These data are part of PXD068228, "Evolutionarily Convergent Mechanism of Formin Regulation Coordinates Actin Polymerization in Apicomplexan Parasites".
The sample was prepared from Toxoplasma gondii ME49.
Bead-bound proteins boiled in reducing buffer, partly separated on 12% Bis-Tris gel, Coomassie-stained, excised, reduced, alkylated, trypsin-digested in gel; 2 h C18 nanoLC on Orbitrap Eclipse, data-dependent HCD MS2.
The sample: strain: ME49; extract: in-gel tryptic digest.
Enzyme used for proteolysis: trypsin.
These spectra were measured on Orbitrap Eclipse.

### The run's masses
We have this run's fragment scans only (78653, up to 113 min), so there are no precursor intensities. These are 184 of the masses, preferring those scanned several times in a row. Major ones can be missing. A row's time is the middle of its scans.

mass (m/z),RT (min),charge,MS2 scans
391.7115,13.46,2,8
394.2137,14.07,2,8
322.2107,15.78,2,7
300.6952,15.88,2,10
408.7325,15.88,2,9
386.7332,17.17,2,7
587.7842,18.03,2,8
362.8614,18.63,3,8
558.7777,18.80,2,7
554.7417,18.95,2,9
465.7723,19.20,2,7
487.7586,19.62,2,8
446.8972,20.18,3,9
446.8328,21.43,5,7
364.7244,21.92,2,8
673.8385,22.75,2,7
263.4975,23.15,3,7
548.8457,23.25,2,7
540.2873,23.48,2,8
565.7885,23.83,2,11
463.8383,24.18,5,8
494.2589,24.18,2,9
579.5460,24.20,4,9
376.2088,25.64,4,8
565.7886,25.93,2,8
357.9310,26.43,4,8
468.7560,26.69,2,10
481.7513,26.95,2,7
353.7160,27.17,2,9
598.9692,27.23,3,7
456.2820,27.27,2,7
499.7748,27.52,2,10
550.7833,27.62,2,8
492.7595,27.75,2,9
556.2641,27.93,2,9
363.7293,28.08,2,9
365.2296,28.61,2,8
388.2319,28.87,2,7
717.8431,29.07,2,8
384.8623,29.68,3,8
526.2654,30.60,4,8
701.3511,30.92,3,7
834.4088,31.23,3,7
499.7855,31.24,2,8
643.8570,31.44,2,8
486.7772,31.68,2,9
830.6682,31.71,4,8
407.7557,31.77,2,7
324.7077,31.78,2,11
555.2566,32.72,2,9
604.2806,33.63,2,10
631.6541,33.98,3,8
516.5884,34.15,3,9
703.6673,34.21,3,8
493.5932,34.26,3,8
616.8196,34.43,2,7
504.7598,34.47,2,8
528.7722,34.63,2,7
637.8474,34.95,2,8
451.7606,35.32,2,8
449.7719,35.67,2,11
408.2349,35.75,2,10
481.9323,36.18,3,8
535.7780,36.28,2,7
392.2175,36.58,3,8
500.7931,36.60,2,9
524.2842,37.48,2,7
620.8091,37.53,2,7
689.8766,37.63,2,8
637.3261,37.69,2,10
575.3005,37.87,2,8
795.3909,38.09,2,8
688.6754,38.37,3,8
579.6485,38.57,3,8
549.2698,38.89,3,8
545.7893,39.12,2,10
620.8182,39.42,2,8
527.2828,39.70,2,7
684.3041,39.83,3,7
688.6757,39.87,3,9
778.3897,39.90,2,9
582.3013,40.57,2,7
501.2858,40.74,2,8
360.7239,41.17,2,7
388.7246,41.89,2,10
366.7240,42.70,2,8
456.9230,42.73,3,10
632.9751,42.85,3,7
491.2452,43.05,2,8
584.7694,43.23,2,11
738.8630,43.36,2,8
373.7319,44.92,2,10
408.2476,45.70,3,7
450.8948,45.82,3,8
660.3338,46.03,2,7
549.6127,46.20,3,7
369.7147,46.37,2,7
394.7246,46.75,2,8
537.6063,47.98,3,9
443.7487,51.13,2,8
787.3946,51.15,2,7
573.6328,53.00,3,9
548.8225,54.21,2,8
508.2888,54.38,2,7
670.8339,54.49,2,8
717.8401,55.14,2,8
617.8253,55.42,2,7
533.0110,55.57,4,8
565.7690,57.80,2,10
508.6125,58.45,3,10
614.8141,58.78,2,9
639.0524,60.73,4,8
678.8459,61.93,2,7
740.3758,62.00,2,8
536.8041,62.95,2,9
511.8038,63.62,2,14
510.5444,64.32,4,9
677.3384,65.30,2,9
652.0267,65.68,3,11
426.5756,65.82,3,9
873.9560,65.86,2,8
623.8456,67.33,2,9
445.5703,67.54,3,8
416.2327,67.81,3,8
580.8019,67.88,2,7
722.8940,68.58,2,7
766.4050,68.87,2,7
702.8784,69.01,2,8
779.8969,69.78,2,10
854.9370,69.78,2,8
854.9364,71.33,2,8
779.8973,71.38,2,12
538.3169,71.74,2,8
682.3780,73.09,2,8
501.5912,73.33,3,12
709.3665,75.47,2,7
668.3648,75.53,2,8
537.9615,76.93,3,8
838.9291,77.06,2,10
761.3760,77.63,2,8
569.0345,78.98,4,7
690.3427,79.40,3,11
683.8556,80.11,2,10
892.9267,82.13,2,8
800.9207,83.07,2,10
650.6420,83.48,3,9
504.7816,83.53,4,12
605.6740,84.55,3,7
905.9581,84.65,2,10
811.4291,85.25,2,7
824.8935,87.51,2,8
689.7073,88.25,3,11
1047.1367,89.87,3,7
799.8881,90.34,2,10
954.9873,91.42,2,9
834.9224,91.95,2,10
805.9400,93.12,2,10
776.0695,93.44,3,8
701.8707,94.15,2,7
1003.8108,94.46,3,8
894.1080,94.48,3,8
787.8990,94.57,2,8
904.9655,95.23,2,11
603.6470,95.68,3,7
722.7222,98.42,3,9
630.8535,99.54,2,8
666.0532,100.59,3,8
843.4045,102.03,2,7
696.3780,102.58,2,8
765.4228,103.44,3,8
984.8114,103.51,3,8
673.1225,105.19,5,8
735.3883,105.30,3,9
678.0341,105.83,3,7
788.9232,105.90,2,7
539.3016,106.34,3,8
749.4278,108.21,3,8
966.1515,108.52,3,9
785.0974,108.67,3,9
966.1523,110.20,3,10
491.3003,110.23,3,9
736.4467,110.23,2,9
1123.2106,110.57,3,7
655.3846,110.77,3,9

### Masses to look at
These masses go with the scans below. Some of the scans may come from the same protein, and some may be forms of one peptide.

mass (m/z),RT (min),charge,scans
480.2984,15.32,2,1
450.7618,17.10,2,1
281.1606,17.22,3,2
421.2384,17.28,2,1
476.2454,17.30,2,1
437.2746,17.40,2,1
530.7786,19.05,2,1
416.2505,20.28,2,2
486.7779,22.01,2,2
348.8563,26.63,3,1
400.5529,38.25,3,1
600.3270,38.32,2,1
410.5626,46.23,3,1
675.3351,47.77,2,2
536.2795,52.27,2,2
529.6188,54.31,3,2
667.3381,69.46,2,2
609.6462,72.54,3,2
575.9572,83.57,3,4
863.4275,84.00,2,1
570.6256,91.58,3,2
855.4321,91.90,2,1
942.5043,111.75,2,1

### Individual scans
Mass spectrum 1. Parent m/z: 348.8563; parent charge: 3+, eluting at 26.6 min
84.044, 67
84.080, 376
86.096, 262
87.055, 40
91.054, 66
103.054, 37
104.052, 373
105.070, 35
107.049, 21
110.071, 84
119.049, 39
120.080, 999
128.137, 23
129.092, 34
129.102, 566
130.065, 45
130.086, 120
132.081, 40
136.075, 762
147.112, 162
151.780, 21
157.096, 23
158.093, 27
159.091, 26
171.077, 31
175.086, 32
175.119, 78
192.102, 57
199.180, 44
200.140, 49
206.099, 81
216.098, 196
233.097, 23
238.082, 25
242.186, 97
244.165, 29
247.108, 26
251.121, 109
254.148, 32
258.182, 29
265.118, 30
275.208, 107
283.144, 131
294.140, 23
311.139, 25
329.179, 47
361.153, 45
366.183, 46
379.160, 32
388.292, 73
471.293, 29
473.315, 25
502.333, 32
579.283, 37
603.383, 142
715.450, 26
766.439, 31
Explained peaks: {"y1+": 147.112, "y2+": 275.208, "y3+": 388.292, "y4+": 502.333, "y5+": 603.383, "y6+": 766.439, "y1-H2O+": 129.102, "y1-NH3+": 130.086, "y2-NH3+": 258.182, "a2+": 251.121, "int TN": 216.098, "int LK": 242.186, "int YT-H2O": 247.108, "int YT": 265.118, "int FY-CO": 283.144, "int FY": 311.139, "int TNL": 329.179, "int YTN": 379.160, "imm K-NH3": 84.080, "imm L/I": 86.096, "imm N": 87.055, "imm M": 104.052, "imm F": 120.080, "imm Y": 136.075}
Candidate: MFYTNLKK (99%)

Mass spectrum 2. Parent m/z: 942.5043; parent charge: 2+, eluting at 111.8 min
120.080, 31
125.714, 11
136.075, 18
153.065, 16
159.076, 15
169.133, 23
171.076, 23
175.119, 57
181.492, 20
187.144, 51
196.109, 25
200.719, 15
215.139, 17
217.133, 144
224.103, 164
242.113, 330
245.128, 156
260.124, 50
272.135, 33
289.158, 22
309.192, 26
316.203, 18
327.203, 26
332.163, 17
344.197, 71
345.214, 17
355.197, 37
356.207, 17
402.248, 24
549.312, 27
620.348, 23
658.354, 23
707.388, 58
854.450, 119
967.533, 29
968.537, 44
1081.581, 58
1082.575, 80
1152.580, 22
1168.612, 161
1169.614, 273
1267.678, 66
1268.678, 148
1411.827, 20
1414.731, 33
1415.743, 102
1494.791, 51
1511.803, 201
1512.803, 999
Explained peaks: {"y1+": 175.119, "y2+": 289.158, "y3+": 402.248, "y4+": 549.312, "y5+": 620.348, "y6+": 707.388, "y7+": 854.450, "y8+": 967.533, "y9+": 1081.581, "y10+": 1168.612, "y11+": 1267.678, "y12+": 1414.731, "y13+": 1511.803, "b2+": 159.076, "b3+": 260.124, "y2-NH3+": 272.135, "y13-NH3+": 1494.791, "b3-H2O+": 242.113, "b4-H2O+": 355.197, "int PFV": 344.197, "int PFVSNL": 658.354, "imm F": 120.080}
Candidate: ASTIPFVSNLFSAFLNR (99%)

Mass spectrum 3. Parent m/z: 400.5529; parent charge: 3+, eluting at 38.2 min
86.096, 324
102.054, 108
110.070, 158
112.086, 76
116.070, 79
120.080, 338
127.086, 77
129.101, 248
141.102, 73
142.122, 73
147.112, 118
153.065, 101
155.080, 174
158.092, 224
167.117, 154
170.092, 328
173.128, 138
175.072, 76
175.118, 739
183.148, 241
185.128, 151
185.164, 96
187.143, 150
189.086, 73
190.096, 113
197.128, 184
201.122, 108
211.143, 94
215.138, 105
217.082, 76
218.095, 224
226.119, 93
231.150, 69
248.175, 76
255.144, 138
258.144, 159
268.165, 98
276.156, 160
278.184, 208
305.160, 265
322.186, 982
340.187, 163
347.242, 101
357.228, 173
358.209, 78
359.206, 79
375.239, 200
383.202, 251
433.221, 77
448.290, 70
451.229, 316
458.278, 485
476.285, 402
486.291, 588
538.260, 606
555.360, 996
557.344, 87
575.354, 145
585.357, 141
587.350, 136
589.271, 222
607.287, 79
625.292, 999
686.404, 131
Explained peaks: {"y1+": 175.118, "y2+": 322.186, "y3+": 451.229, "y3++": 226.119, "y4+": 538.260, "y5+": 625.292, "b3+": 375.239, "b4+": 476.285, "b5+": 575.354, "y1-NH3+": 158.092, "y2-NH3+": 305.160, "y3-H2O+": 433.221, "y5-H2O+": 607.287, "b3-H2O+": 357.228, "b3-NH3+": 358.209, "b4-H2O+": 458.278, "b5-H2O+": 557.344, "a2+": 248.175, "a3+": 347.242, "a4+": 448.290, "int VT-CO": 173.128, "int SS": 175.072, "int SE-CO": 189.086, "int VT": 201.122, "int SE": 217.082, "imm E": 102.054, "imm R-NH3": 112.086, "imm F": 120.080}
Candidate: KFVTVSSEFR (99%)

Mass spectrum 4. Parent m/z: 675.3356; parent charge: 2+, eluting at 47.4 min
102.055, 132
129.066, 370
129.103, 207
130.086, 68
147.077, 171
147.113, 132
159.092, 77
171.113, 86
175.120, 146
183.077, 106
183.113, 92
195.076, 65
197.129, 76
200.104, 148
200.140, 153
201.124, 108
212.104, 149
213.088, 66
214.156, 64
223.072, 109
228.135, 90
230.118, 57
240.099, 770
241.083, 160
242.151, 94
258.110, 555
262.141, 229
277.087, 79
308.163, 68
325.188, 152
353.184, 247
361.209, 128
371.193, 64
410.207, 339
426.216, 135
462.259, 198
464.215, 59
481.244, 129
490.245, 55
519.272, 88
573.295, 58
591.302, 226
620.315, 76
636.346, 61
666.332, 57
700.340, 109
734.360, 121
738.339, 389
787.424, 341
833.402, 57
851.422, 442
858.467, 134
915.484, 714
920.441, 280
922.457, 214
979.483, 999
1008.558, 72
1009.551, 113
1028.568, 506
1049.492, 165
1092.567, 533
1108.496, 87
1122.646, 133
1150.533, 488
Explained peaks: {"y1+": 147.113, "y2+": 262.141, "y3+": 361.209, "y4+": 462.259, "y5+": 591.302, "y6+": 738.339, "y7+": 851.422, "y7++": 426.216, "y8+": 922.457, "y9+": 979.483, "y9++": 490.245, "y10+": 1092.567, "b2+": 258.110, "b3+": 371.193, "y1-H2O+": 129.103, "y1-NH3+": 130.086, "y5-H2O+": 573.295, "y7-CH4SO+": 787.424, "y8-CH4SO+": 858.467, "y9-CH4SO+": 915.484, "y10-CH4SO+": 1028.568, "b2-H2O+": 240.099, "b2-NH3+": 241.083, "b3-H2O+": 353.184, "b4-H2O+": 410.207, "b5-H2O+": 481.244, "a1+": 102.055, "a2+": 230.118, "precursor-H2O++": 666.332, "int GA": 129.066, "int LG": 171.113, "int TV-H2O": 183.113, "int TV": 201.124, "int QL-CO": 214.156, "int QL": 242.151, "int M(ox)E": 277.087}
Candidate: EQLGALM(ox)ETVDK (99%)

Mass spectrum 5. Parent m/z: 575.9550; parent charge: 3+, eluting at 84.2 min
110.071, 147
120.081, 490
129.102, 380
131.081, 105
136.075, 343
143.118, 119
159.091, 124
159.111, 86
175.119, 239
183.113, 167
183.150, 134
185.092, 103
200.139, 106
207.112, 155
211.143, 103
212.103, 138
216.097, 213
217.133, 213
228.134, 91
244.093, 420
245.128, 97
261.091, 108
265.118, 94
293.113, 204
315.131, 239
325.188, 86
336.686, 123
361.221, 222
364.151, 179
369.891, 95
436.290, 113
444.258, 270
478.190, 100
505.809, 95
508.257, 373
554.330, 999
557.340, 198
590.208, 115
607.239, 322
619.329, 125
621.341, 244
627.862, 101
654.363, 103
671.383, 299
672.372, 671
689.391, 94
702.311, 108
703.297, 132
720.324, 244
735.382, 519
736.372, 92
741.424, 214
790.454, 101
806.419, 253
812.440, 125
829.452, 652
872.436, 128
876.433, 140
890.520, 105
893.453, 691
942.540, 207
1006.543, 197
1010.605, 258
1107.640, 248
Explained peaks: {"y1+": 175.119, "y3+": 361.221, "y4+": 508.257, "y5+": 621.341, "y6+": 735.382, "y7+": 806.419, "y8+": 893.453, "y9+": 1006.543, "b2+": 244.093, "b3+": 315.131, "b4+": 478.190, "b5+": 607.239, "b6+": 720.324, "y4-CH4SO+": 444.258, "y5-CH4SO+": 557.340, "y6-CH4SO+": 671.383, "y8-CH4SO+": 829.452, "y8-NH3+": 876.433, "y9-CH4SO+": 942.540, "b5-NH3+": 590.208, "b6-H2O+": 702.311, "b6-NH3+": 703.297, "a2+": 216.097, "int EAY": 364.151, "imm Y": 136.075}
Candidate: NEAYEILSANLM(ox)SVR (99%)

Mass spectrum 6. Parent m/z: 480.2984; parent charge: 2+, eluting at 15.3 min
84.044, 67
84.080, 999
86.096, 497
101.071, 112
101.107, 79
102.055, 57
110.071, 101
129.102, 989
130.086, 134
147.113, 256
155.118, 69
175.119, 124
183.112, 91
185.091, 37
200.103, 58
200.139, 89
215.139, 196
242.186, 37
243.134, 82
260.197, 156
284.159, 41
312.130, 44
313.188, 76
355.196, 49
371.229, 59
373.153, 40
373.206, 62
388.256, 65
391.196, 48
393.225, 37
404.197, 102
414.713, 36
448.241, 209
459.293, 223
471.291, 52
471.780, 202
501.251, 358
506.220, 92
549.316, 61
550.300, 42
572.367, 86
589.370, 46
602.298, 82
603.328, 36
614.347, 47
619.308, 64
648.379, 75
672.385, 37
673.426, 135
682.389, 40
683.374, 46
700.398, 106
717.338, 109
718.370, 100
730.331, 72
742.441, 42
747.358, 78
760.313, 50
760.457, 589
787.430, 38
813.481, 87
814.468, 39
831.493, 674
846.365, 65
Explained peaks: {"y1+": 147.113, "y2+": 260.197, "y3+": 388.256, "y4+": 459.293, "y6+": 673.426, "y7+": 760.457, "y8+": 831.493, "b2+": 200.139, "b7+": 700.398, "b8+": 813.481, "y1-H2O+": 129.102, "y1-NH3+": 130.086, "y2-H2O+": 242.186, "y3-NH3+": 371.229, "y7-H2O+": 742.441, "y8-NH3+": 814.468, "b2-NH3+": 183.112, "b7-H2O+": 682.389, "b7-NH3+": 683.374, "a1+": 101.107, "precursor-H2O++": 471.291, "precursor-NH3++": 471.780, "int AQ": 200.103, "int TI": 215.139, "int IAQ": 313.188, "int ASTI": 373.206, "imm Q-NH3": 84.044, "imm K-NH3": 84.080, "imm L/I": 86.096, "imm Q": 101.071}
Candidate: KASTIAQLK (99%)

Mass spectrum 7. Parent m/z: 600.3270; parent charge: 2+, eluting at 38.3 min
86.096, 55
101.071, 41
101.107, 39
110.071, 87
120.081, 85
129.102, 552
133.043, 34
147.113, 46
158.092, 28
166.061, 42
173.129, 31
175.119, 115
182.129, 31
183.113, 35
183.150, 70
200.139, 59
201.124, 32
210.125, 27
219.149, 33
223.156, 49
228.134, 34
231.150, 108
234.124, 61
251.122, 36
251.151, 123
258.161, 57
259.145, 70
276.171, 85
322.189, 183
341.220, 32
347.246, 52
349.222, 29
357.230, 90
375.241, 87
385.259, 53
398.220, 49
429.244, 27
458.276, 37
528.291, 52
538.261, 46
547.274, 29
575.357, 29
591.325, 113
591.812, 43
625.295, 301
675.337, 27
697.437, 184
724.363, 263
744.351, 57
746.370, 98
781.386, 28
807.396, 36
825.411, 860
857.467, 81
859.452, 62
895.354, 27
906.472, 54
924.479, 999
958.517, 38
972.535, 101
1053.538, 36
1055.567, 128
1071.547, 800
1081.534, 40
The same neutral mass as scan 3, at another charge and at about the same time. Shared peaks include that scan's b3+, b5+, y1+, y2+, y4+ and y5+.
Explained peaks: {"y1+": 175.119, "y2+": 322.189, "y4+": 538.261, "y5+": 625.295, "y6+": 724.363, "y7+": 825.411, "y8+": 924.479, "y9+": 1071.547, "b2+": 276.171, "b3+": 375.241, "b5+": 575.357, "y1-NH3+": 158.092, "y7-H2O+": 807.396, "y8-H2O+": 906.472, "y9-H2O+": 1053.538, "b2-H2O+": 258.161, "b2-NH3+": 259.145, "b3-H2O+": 357.230, "b4-H2O+": 458.276, "a1+": 101.107, "a3+": 347.246, "precursor-H2O++": 591.325, "precursor-NH3++": 591.812, "int VT-CO": 173.129, "int VT-H2O": 183.113, "int VT": 201.124, "imm F": 120.081}
Candidate: KFVTVSSEFR (99%)
Likely also present: LHFMSQPTC(cam)PSKPLR [z=3] - b2+ 251.151, y3+ 385.259, b3+ 398.220, y6+ 697.437, b6+ 744.351, y7+ 857.467, y8+ 958.517, y9+ 1055.567

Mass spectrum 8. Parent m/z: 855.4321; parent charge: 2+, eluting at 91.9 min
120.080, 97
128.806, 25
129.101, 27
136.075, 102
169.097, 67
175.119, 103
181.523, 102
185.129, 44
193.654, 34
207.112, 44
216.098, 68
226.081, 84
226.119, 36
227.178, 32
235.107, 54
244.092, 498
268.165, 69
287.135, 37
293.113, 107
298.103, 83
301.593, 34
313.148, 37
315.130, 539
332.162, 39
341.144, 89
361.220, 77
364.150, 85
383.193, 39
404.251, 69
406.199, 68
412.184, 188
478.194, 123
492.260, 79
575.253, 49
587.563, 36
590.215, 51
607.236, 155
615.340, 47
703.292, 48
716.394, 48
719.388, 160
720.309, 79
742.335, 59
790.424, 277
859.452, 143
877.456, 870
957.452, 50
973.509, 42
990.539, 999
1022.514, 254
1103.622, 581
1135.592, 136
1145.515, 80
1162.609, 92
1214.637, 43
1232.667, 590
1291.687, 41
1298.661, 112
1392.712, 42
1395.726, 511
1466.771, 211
Relative to scan 5, this peptide measures about 15.99 Da lighter. The peaks in common include scan 5's b2+, b3+, b4+, b5+, y1+ and y3+. Moved by the same mass: that scan's y4+ to 492.260, y6+ to 719.388, y7+ to 790.424, y8+ to 877.456, y9+ to 990.539.
Explained peaks: {"y1+": 175.119, "y3+": 361.220, "y4+": 492.260, "y6+": 719.388, "y7+": 790.424, "y8+": 877.456, "y9+": 990.539, "y10+": 1103.622, "y11+": 1232.667, "y12+": 1395.726, "y13+": 1466.771, "b2+": 244.092, "b3+": 315.130, "b4+": 478.194, "b5+": 607.236, "y8-H2O+": 859.452, "y9-NH3+": 973.509, "b2-H2O+": 226.081, "b3-NH3+": 298.103, "b5-NH3+": 590.215, "b6-NH3+": 703.292, "a2+": 216.098, "a3+": 287.135, "int AY-CO": 207.112, "int IL": 227.178, "int AY": 235.107, "int YE": 293.113, "int LMS": 332.162, "int EAY": 364.150, "int YEI": 406.199, "imm Y": 136.075}
Candidate: NEAYEILSANLMSVR (99%)

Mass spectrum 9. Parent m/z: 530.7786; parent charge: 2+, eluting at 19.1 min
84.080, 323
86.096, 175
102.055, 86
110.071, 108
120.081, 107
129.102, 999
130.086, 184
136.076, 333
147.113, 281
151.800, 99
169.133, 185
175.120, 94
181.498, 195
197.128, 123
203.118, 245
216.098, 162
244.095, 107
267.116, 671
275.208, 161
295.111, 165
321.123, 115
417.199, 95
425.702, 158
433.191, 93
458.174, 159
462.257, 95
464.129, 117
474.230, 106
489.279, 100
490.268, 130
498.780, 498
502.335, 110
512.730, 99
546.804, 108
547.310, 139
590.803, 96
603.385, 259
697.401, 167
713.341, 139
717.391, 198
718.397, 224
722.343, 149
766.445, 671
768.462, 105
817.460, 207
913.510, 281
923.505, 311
Compared with scan 1, this peptide measures about 16.00 Da heavier. Shared peaks include scan 1's y1+, y2+, y4+, y5+ and y6+.
Explained peaks: {"y1+": 147.113, "y2+": 275.208, "y4+": 502.335, "y5+": 603.385, "y6+": 766.445, "y7+": 913.510, "b2+": 295.111, "b3+": 458.174, "y1-H2O+": 129.102, "y1-NH3+": 130.086, "a2+": 267.116, "precursor-CH4SO++": 498.780, "imm K-NH3": 84.080, "imm L/I": 86.096, "imm F": 120.081, "imm Y": 136.076}
Candidate: M(ox)FYTNLKK (99%)

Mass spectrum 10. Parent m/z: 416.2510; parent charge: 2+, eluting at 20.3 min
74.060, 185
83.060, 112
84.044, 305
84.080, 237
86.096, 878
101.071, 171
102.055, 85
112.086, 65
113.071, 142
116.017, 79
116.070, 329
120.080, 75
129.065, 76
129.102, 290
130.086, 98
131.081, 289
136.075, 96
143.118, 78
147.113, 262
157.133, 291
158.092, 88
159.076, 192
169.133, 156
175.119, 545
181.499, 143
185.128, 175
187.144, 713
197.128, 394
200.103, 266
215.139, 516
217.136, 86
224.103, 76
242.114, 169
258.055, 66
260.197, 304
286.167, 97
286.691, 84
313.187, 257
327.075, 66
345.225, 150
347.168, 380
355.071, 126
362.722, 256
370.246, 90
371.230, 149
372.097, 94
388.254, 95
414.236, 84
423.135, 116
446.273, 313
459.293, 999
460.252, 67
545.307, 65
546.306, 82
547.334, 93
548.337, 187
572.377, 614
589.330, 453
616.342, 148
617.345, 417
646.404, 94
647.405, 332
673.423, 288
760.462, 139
Compared with scan 6, this peptide measures about 128.09 Da lighter. Shared peaks include that scan's y1+, y2+, y3+, y4+, y6+ and y7+.
Explained peaks: {"y1+": 147.113, "y2+": 260.197, "y3+": 388.254, "y4+": 459.293, "y5+": 572.377, "y5++": 286.691, "y6+": 673.423, "y7+": 760.462, "b2+": 159.076, "y1-H2O+": 129.102, "y1-NH3+": 130.086, "y3-H2O+": 370.246, "y3-NH3+": 371.230, "b3-H2O+": 242.114, "a2+": 131.081, "int IAQ": 313.187, "int TIAQ": 414.236, "imm T": 74.060, "imm Q-NH3": 84.044, "imm K-NH3": 84.080, "imm L/I": 86.096, "imm Q": 101.071}
Candidate: ASTIAQLK (99%)

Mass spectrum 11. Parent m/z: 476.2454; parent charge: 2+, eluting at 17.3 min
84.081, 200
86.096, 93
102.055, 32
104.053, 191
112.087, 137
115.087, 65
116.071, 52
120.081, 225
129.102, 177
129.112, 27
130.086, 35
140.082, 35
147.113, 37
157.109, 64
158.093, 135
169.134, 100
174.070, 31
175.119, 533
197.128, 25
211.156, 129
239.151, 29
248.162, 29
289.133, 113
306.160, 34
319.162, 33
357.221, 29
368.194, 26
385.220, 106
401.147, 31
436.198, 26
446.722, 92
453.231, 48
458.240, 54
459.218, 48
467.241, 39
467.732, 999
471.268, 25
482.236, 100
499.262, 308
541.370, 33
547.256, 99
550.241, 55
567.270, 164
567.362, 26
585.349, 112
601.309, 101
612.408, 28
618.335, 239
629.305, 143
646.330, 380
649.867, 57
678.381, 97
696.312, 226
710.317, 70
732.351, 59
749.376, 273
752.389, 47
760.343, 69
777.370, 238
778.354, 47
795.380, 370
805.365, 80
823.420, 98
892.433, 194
Explained peaks: {"y1+": 175.119, "y2+": 306.160, "y3+": 453.231, "y4+": 567.270, "y5+": 696.312, "y6+": 795.380, "b3+": 385.220, "b4+": 499.262, "b5+": 646.330, "b6+": 777.370, "y1-H2O+": 157.109, "y1-NH3+": 158.093, "y2-NH3+": 289.133, "y3-NH3+": 436.198, "y4-NH3+": 550.241, "y6-NH3+": 778.354, "b2-NH3+": 239.151, "b3-NH3+": 368.194, "b4-NH3+": 482.236, "b5-NH3+": 629.305, "b6-NH3+": 760.343, "a1+": 129.112, "a3+": 357.221, "a4+": 471.268, "a5+": 618.335, "a6+": 749.376, "precursor-H2O++": 467.241, "precursor-NH3++": 467.732, "imm E": 102.055, "imm M": 104.053, "imm R-NH3": 112.087, "imm F": 120.081}
Candidate: RVENFMR (99%)

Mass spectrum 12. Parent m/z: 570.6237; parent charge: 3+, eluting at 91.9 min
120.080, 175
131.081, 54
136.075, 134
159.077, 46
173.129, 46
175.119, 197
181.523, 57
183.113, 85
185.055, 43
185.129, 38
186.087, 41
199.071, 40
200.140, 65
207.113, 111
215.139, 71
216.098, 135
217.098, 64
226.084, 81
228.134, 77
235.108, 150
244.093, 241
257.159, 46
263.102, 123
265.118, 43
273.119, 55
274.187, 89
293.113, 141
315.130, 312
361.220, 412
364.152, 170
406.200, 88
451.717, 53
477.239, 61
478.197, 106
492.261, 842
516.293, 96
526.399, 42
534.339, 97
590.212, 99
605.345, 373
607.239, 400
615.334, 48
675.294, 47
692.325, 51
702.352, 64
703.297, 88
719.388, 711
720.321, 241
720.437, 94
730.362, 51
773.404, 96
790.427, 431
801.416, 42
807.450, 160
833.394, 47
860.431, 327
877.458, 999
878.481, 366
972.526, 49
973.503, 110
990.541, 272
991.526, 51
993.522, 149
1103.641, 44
Same neutral mass as scan 8, in a different charge state and at about the same time. Recurring here: scan 8's b5+, y1+, y3+, y4+, y6+, y7+, y8+ and y9+.
Explained peaks: {"y1+": 175.119, "y2+": 274.187, "y3+": 361.220, "y4+": 492.261, "y5+": 605.345, "y6+": 719.388, "y7+": 790.427, "y8+": 877.458, "y9+": 990.541, "b2+": 244.093, "b3+": 315.130, "b4+": 478.197, "b5+": 607.239, "b6+": 720.321, "y2-NH3+": 257.159, "y7-NH3+": 773.404, "y8-NH3+": 860.431, "y9-H2O+": 972.526, "b2-H2O+": 226.084, "b5-NH3+": 590.212, "b6-NH3+": 703.297, "a2+": 216.098, "a6+": 692.325, "int SA-CO": 131.081, "int SA": 159.077, "int AN": 186.087, "int NL-CO": 200.140, "int AY-CO": 207.113, "int NL": 228.134, "int AY": 235.108, "int YE-CO": 265.118, "int SAN": 273.119, "int YE": 293.113, "int EAY": 364.152, "int YEI": 406.200, "int AYEI": 477.239, "imm Y": 136.075}
Candidate: NEAYEILSANLMSVR (99%)

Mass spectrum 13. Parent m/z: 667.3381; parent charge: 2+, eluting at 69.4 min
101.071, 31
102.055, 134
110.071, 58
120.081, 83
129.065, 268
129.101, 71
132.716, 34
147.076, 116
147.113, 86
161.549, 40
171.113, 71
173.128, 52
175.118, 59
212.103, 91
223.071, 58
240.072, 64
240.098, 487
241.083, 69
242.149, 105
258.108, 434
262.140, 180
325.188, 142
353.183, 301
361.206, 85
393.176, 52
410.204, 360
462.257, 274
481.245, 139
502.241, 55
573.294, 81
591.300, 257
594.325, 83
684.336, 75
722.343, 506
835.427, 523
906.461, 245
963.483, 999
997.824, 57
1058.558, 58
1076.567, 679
Against scan 4, this peptide measures about 15.99 Da lighter. The peaks in common include that scan's b2+, y1+, y2+, y3+, y4+ and y5+. Moved by the same mass: scan 4's y6+ to 722.343, y7+ to 835.427, y8+ to 906.461, y9+ to 963.483, y10+ to 1076.567.
Explained peaks: {"y1+": 147.113, "y2+": 262.140, "y3+": 361.206, "y4+": 462.257, "y5+": 591.300, "y6+": 722.343, "y7+": 835.427, "y8+": 906.461, "y9+": 963.483, "y10+": 1076.567, "b2+": 258.108, "y1-H2O+": 129.101, "y5-H2O+": 573.294, "y10-H2O+": 1058.558, "b2-H2O+": 240.098, "b2-NH3+": 241.083, "b3-H2O+": 353.183, "b4-H2O+": 410.204, "b5-H2O+": 481.245, "b6-H2O+": 594.325, "a1+": 102.055, "int GA": 129.065, "int LG": 171.113, "int QL": 242.149, "imm Q": 101.071}
Candidate: EQLGALMETVDK (99%)

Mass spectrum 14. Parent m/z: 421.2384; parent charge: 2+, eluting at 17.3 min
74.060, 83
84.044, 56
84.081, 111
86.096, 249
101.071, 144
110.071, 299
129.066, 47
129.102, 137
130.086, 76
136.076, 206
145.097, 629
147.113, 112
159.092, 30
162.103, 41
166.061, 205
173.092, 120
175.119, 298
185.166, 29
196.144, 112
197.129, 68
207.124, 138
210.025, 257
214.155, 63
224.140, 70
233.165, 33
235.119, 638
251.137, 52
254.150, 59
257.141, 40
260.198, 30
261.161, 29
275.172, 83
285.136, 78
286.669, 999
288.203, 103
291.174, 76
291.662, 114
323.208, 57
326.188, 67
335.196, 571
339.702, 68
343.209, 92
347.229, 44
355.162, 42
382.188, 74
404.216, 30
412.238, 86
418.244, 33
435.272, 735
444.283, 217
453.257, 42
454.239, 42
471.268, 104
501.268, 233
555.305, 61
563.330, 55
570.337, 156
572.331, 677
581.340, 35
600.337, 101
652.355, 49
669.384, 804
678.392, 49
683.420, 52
Explained peaks: {"y1+": 175.119, "y2+": 288.203, "y3+": 435.272, "y4+": 572.331, "y4++": 286.669, "y5+": 669.384, "y5++": 335.196, "b2+": 173.092, "y3-NH3+": 418.244, "y4-NH3+": 555.305, "y5-NH3+": 652.355, "a1+": 74.060, "a2+": 145.097, "precursor-H2O++": 412.238, "int PH-CO": 207.124, "int FI-CO": 233.165, "int PH": 235.119, "int HF-CO": 257.141, "int FI": 261.161, "int HF": 285.136, "int PHF": 382.188, "imm L/I": 86.096, "imm H": 110.071}
Candidate: TAPHFIR (99%)
Likely also present: YPHPSIK [z=2] - y1+ 147.113, y2+ 260.198, y3+ 347.229, y4+ 444.283, y5+ 581.340, y6+ 678.392

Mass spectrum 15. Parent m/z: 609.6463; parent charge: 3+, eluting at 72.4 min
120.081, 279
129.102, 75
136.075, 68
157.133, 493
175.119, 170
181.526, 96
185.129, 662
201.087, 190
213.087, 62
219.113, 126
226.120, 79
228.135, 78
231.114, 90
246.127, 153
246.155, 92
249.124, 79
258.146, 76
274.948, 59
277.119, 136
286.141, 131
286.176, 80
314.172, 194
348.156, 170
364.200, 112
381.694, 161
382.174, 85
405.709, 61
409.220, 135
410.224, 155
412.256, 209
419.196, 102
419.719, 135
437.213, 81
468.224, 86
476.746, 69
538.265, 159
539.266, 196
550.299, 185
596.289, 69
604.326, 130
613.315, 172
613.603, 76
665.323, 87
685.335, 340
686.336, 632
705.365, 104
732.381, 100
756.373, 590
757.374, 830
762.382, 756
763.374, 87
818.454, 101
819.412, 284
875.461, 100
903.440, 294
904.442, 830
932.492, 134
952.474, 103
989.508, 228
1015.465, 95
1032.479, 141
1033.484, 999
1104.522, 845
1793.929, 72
Explained peaks: {"y1+": 175.119, "y3+": 437.213, "y3++": 219.113, "y4+": 550.299, "y5+": 665.323, "y6+": 762.382, "y6++": 381.694, "y7+": 875.461, "y8+": 989.508, "b5+": 613.315, "b7++": 419.719, "b8+": 952.474, "b8++": 476.746, "y3-H2O+": 419.196, "b5-NH3+": 596.289, "b8-NH3++": 468.224, "a2+": 246.127, "imm F": 120.081}
Candidate: C(cam)IKPNPQNLPDLFDR (99%)

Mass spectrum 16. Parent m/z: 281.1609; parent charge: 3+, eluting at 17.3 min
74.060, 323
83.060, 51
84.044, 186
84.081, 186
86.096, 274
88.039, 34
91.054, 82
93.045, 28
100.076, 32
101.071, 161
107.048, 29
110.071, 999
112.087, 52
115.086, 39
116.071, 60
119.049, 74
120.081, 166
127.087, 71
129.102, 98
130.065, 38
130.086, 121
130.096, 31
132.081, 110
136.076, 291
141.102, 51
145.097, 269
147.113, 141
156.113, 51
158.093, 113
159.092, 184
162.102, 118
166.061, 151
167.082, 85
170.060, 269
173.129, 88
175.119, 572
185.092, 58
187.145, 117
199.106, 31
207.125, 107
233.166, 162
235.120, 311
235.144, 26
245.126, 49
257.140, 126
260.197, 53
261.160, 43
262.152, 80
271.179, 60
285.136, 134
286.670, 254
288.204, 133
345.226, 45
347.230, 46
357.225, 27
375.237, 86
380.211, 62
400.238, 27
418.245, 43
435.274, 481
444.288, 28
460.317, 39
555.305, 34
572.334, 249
Same neutral mass as scan 14, in a different charge state and at about the same time. Recurring here: that scan's y1+, y2+, y3+, y4+ and y4++.
Explained peaks: {"y1+": 175.119, "y2+": 288.204, "y3+": 435.274, "y4+": 572.334, "y4++": 286.670, "y1-NH3+": 158.093, "y2-NH3+": 271.179, "y3-NH3+": 418.245, "y4-NH3+": 555.305, "a1+": 74.060, "a2+": 145.097, "int PH-CO": 207.125, "int FI-CO": 233.166, "int PH": 235.120, "int HF-CO": 257.140, "int FI": 261.160, "int HF": 285.136, "imm L/I": 86.096, "imm H": 110.071, "imm R-NH3": 112.087, "imm F": 120.081}
Candidate: TAPHFIR (99%)

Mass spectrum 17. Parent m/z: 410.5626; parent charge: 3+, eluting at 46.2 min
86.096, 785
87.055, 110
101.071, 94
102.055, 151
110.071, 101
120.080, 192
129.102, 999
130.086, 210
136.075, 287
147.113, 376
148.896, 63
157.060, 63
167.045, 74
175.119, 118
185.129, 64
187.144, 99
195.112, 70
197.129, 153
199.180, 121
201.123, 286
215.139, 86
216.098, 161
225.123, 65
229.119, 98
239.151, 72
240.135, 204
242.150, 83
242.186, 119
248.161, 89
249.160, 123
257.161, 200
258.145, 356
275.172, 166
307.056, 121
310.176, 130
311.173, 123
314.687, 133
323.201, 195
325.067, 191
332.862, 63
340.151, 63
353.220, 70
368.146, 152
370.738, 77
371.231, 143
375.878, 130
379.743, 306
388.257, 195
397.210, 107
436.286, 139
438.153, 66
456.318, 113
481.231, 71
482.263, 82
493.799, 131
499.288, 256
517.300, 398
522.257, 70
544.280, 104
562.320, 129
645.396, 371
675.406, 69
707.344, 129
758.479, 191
Explained peaks: {"y1+": 147.113, "y2+": 275.172, "y3+": 388.257, "y4+": 517.300, "y5+": 645.396, "y5++": 323.201, "y6+": 758.479, "y6++": 379.743, "y7++": 436.286, "y8++": 493.799, "y1-H2O+": 129.102, "y1-NH3+": 130.086, "y2-H2O+": 257.161, "y2-NH3+": 258.145, "y3-NH3+": 371.231, "y4-H2O+": 499.288, "y5-NH3++": 314.687, "y6-H2O++": 370.738, "a1+": 87.055, "a2+": 216.098, "int DL-CO": 201.123, "int DL": 229.119, "int IQ": 242.150, "int LK": 242.186, "imm L/I": 86.096, "imm Q": 101.071, "imm E": 102.055}
Candidate: NEDLLKEIQK (99%)

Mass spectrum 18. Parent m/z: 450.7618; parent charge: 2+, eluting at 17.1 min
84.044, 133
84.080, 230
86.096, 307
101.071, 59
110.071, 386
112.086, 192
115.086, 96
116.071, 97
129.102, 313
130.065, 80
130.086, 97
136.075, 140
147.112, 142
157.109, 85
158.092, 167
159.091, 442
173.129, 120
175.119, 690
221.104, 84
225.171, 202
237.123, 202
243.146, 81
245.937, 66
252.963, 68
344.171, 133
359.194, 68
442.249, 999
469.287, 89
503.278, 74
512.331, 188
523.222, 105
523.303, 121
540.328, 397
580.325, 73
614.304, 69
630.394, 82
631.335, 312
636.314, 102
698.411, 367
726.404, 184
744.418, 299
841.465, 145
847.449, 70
Explained peaks: {"y1+": 175.119, "y4+": 503.278, "y5+": 631.335, "y6+": 744.418, "b4+": 469.287, "b5+": 540.328, "b6+": 726.404, "y1-H2O+": 157.109, "y1-NH3+": 158.092, "y2-NH3+": 344.171, "y5-NH3+": 614.304, "b5-NH3+": 523.303, "a5+": 512.331, "a6+": 698.411, "precursor-NH3++": 442.249, "imm Q-NH3": 84.044, "imm L/I": 86.096, "imm Q": 101.071, "imm R-NH3": 112.086, "imm W": 159.091}
Candidate: RIQAAWR (99%)

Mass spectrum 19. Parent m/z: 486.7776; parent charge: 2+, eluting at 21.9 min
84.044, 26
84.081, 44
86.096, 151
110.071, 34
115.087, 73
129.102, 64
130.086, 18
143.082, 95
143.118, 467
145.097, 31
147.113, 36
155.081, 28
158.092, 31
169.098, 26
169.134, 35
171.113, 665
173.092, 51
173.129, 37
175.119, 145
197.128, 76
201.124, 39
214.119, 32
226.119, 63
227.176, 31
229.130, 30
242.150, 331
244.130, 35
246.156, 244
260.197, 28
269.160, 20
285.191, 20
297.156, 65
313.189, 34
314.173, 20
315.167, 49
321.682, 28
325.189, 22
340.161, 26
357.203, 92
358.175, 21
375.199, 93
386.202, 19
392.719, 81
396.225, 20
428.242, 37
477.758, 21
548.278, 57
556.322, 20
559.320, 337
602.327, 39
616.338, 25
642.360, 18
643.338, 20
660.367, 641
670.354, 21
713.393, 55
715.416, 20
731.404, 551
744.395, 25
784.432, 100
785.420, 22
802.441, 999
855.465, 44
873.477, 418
Explained peaks: {"y1+": 175.119, "y2+": 246.156, "y3+": 375.199, "y5+": 559.320, "y6+": 660.367, "y7+": 731.404, "y8+": 802.441, "y9+": 873.477, "b2+": 171.113, "b3+": 242.150, "b4+": 313.189, "y1-NH3+": 158.092, "y2-NH3+": 229.130, "y3-NH3+": 358.175, "y6-H2O+": 642.360, "y6-NH3+": 643.338, "y6-H2O++": 321.682, "y7-H2O+": 713.393, "y7-H2O++": 357.203, "y8-H2O+": 784.432, "y8-NH3+": 785.420, "y8-H2O++": 392.719, "y9-H2O+": 855.465, "y9-H2O++": 428.242, "b5-H2O+": 396.225, "a2+": 143.118, "a4+": 285.191, "int AA-CO": 115.087, "int AA": 143.082, "int AT-CO": 145.097, "int AT-H2O": 155.081, "int AT": 173.092, "int AAA": 214.119, "int AAT-H2O": 226.119, "int AAT": 244.130, "int AIE": 314.173, "int AAAT": 315.167, "imm E-H2O": 84.044, "imm L/I": 86.096}
Candidate: VAAATAIEAR (99%)

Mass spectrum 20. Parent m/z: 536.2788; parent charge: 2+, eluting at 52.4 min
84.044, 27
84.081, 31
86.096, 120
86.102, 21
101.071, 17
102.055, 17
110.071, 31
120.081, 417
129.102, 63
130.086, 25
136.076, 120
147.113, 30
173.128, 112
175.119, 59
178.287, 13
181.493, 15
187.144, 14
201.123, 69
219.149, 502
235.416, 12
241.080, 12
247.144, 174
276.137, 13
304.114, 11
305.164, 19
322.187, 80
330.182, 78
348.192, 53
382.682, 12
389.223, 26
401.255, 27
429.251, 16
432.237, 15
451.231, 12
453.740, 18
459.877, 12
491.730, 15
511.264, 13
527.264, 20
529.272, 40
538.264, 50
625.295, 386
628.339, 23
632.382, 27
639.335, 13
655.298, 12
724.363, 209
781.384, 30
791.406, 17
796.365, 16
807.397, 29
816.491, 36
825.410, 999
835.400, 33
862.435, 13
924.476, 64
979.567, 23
Relative to scan 3, the neutral mass is about 128.09 Da lighter. The peaks in common include that scan's y1+, y2+, y3+, y4+ and y5+. Moved by the same mass: scan 3's b3+ to 247.144 (b2+ here), b4+ to 348.192 (b3+ here).
Explained peaks: {"y1+": 175.119, "y2+": 322.187, "y3+": 451.231, "y4+": 538.264, "y5+": 625.295, "y6+": 724.363, "y7+": 825.410, "y8+": 924.476, "b2+": 247.144, "b3+": 348.192, "y2-NH3+": 305.164, "y7-H2O+": 807.397, "y8-H2O++": 453.740, "b3-H2O+": 330.182, "b4-H2O+": 429.251, "a2+": 219.149, "int VT-CO": 173.128, "int VT": 201.123, "int SSE": 304.114, "imm E-H2O": 84.044, "imm E": 102.055, "imm F": 120.081}
Candidate: FVTVSSEFR (99%)

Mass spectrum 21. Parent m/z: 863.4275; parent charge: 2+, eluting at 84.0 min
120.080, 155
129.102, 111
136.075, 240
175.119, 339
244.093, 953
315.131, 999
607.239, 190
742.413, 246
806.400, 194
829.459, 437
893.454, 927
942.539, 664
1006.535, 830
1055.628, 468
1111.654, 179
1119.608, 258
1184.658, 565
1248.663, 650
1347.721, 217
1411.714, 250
The same neutral mass as scan 5, in a different charge state and at about the same time. Shared peaks include scan 5's b2+, b3+, b5+, y1+, y8+ and y9+.
Explained peaks: {"y1+": 175.119, "y8+": 893.454, "y9+": 1006.535, "y10+": 1119.608, "y11+": 1248.663, "y12+": 1411.714, "y14++": 806.400, "b2+": 244.093, "b3+": 315.131, "b5+": 607.239, "y9-CH4SO+": 942.539, "y10-CH4SO+": 1055.628, "y11-CH4SO+": 1184.658, "y12-CH4SO+": 1347.721, "imm Y": 136.075}
Candidate: NEAYEILSANLM(ox)SVR (99%)

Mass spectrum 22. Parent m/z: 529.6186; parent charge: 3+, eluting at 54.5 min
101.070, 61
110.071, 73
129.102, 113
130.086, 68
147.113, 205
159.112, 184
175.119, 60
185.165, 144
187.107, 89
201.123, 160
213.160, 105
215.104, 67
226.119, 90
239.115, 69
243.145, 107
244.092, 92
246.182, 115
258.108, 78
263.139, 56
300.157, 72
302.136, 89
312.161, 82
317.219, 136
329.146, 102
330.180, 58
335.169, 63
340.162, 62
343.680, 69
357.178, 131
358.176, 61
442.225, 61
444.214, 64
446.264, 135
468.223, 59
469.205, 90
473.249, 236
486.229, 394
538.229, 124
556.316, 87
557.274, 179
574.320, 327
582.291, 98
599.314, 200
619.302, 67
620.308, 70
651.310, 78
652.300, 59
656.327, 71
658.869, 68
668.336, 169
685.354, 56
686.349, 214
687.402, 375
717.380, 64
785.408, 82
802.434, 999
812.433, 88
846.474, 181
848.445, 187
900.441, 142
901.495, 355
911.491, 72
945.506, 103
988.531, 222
Explained peaks: {"y1+": 147.113, "y2+": 246.182, "y3+": 317.219, "y3++": 159.112, "y4+": 446.264, "y5+": 574.320, "y6+": 687.402, "y7+": 802.434, "y8+": 901.495, "y9+": 988.531, "b2+": 243.145, "b3+": 358.176, "b4+": 486.229, "b5+": 599.314, "b5++": 300.157, "b6+": 686.349, "b6++": 343.680, "b7+": 785.408, "b8+": 900.441, "y1-H2O+": 129.102, "y1-NH3+": 130.086, "y5-H2O+": 556.316, "b2-NH3+": 226.119, "b3-H2O+": 340.162, "b4-H2O+": 468.223, "b4-NH3+": 469.205, "b5-NH3+": 582.291, "b6-H2O+": 668.336, "b6-NH3++": 335.169, "a3+": 330.180, "int SV": 187.107, "int LS": 201.123, "int VD": 215.104, "int DQ": 244.092, "int QE": 258.108, "int SVD": 302.136, "int QEA": 329.146, "int DQL": 357.178, "imm Q": 101.070}
Candidate: NKDQLSVDLQEAVK (99%)

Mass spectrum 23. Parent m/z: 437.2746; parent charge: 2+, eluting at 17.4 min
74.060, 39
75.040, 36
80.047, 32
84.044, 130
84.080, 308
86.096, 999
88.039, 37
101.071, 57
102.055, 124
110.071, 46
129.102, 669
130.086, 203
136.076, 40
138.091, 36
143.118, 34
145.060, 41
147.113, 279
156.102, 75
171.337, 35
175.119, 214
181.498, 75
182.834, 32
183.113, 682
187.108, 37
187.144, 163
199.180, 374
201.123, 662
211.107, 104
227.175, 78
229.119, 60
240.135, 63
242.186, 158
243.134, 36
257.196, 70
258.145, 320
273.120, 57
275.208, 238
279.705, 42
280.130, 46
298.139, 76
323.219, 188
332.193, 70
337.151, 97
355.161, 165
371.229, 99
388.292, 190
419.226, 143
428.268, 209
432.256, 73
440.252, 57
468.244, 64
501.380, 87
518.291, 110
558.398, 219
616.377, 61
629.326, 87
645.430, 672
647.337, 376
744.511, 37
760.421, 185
Explained peaks: {"y1+": 147.113, "y2+": 275.208, "y3+": 388.292, "y4+": 501.380, "y5+": 558.398, "y5++": 279.705, "y6+": 645.430, "y6++": 323.219, "b2+": 229.119, "y1-H2O+": 129.102, "y1-NH3+": 130.086, "y2-H2O+": 257.196, "b2-H2O+": 211.107, "b3-H2O+": 298.139, "b4-H2O+": 355.161, "b5-H2O+": 468.244, "a1+": 102.055, "a2+": 201.123, "precursor-H2O++": 428.268, "int SG": 145.060, "int VS": 187.108, "int LL-CO": 199.180, "int LL": 227.175, "int SGL-H2O": 240.135, "int LK": 242.186, "int SGL": 258.145, "int SGLL": 371.229, "imm E-H2O": 84.044, "imm K-NH3": 84.080, "imm L/I": 86.096}
Candidate: EVSGLLKK (99%)

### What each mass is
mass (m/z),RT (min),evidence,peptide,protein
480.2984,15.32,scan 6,KASTIAQLK,Myosin F (A0A125YRU2)
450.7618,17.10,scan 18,RIQAAWR,Myosin F (A0A125YRU2)
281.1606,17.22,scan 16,TAPHFIR,Myosin F (A0A125YRU2)
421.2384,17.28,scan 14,TAPHFIR,Myosin F (A0A125YRU2)
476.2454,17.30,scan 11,RVENFMR,Myosin F (A0A125YRU2)
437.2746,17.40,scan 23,EVSGLLKK,Myosin F (A0A125YRU2)
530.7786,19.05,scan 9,M(ox)FYTNLKK,Myosin F (A0A125YRU2)
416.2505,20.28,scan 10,ASTIAQLK,Myosin F (A0A125YRU2)
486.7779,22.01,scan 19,VAAATAIEAR,Myosin F (A0A125YRU2)
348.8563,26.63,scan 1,MFYTNLKK,Myosin F (A0A125YRU2)
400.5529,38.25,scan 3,KFVTVSSEFR,Myosin F (A0A125YRU2)
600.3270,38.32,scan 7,KFVTVSSEFR,Myosin F (A0A125YRU2)
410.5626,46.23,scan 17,NEDLLKEIQK,Myosin F (A0A125YRU2)
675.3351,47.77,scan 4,EQLGALM(ox)ETVDK,Myosin F (A0A125YRU2)
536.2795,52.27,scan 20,FVTVSSEFR,Myosin F (A0A125YRU2)
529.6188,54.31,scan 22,NKDQLSVDLQEAVK,Myosin F (A0A125YRU2)
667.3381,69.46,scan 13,EQLGALMETVDK,Myosin F (A0A125YRU2)
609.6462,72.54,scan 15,C(cam)IKPNPQNLPDLFDR,Myosin F (A0A125YRU2)
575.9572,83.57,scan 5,NEAYEILSANLM(ox)SVR,Myosin F (A0A125YRU2)
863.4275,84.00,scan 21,NEAYEILSANLM(ox)SVR,Myosin F (A0A125YRU2)
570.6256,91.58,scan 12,NEAYEILSANLMSVR,Myosin F (A0A125YRU2)
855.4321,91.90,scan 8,NEAYEILSANLMSVR,Myosin F (A0A125YRU2)
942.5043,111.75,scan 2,ASTIPFVSNLFSAFLNR,Myosin F (A0A125YRU2)

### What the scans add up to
- Scans 1, 2, 3, 4, 5, 6, 7, 8, 9, 10, 11, 12, 13, 14, 15, 16, 17, 18, 19, 20, 21, 22 and 23: 16 peptides of Myosin F (TGME49_278870, A0A125YRU2). These scans cover residues 650-680, 692-735, 835-859, 903-909, 926-932, 963-978, 997-1004 and 1033-1042 of its 1953 residues.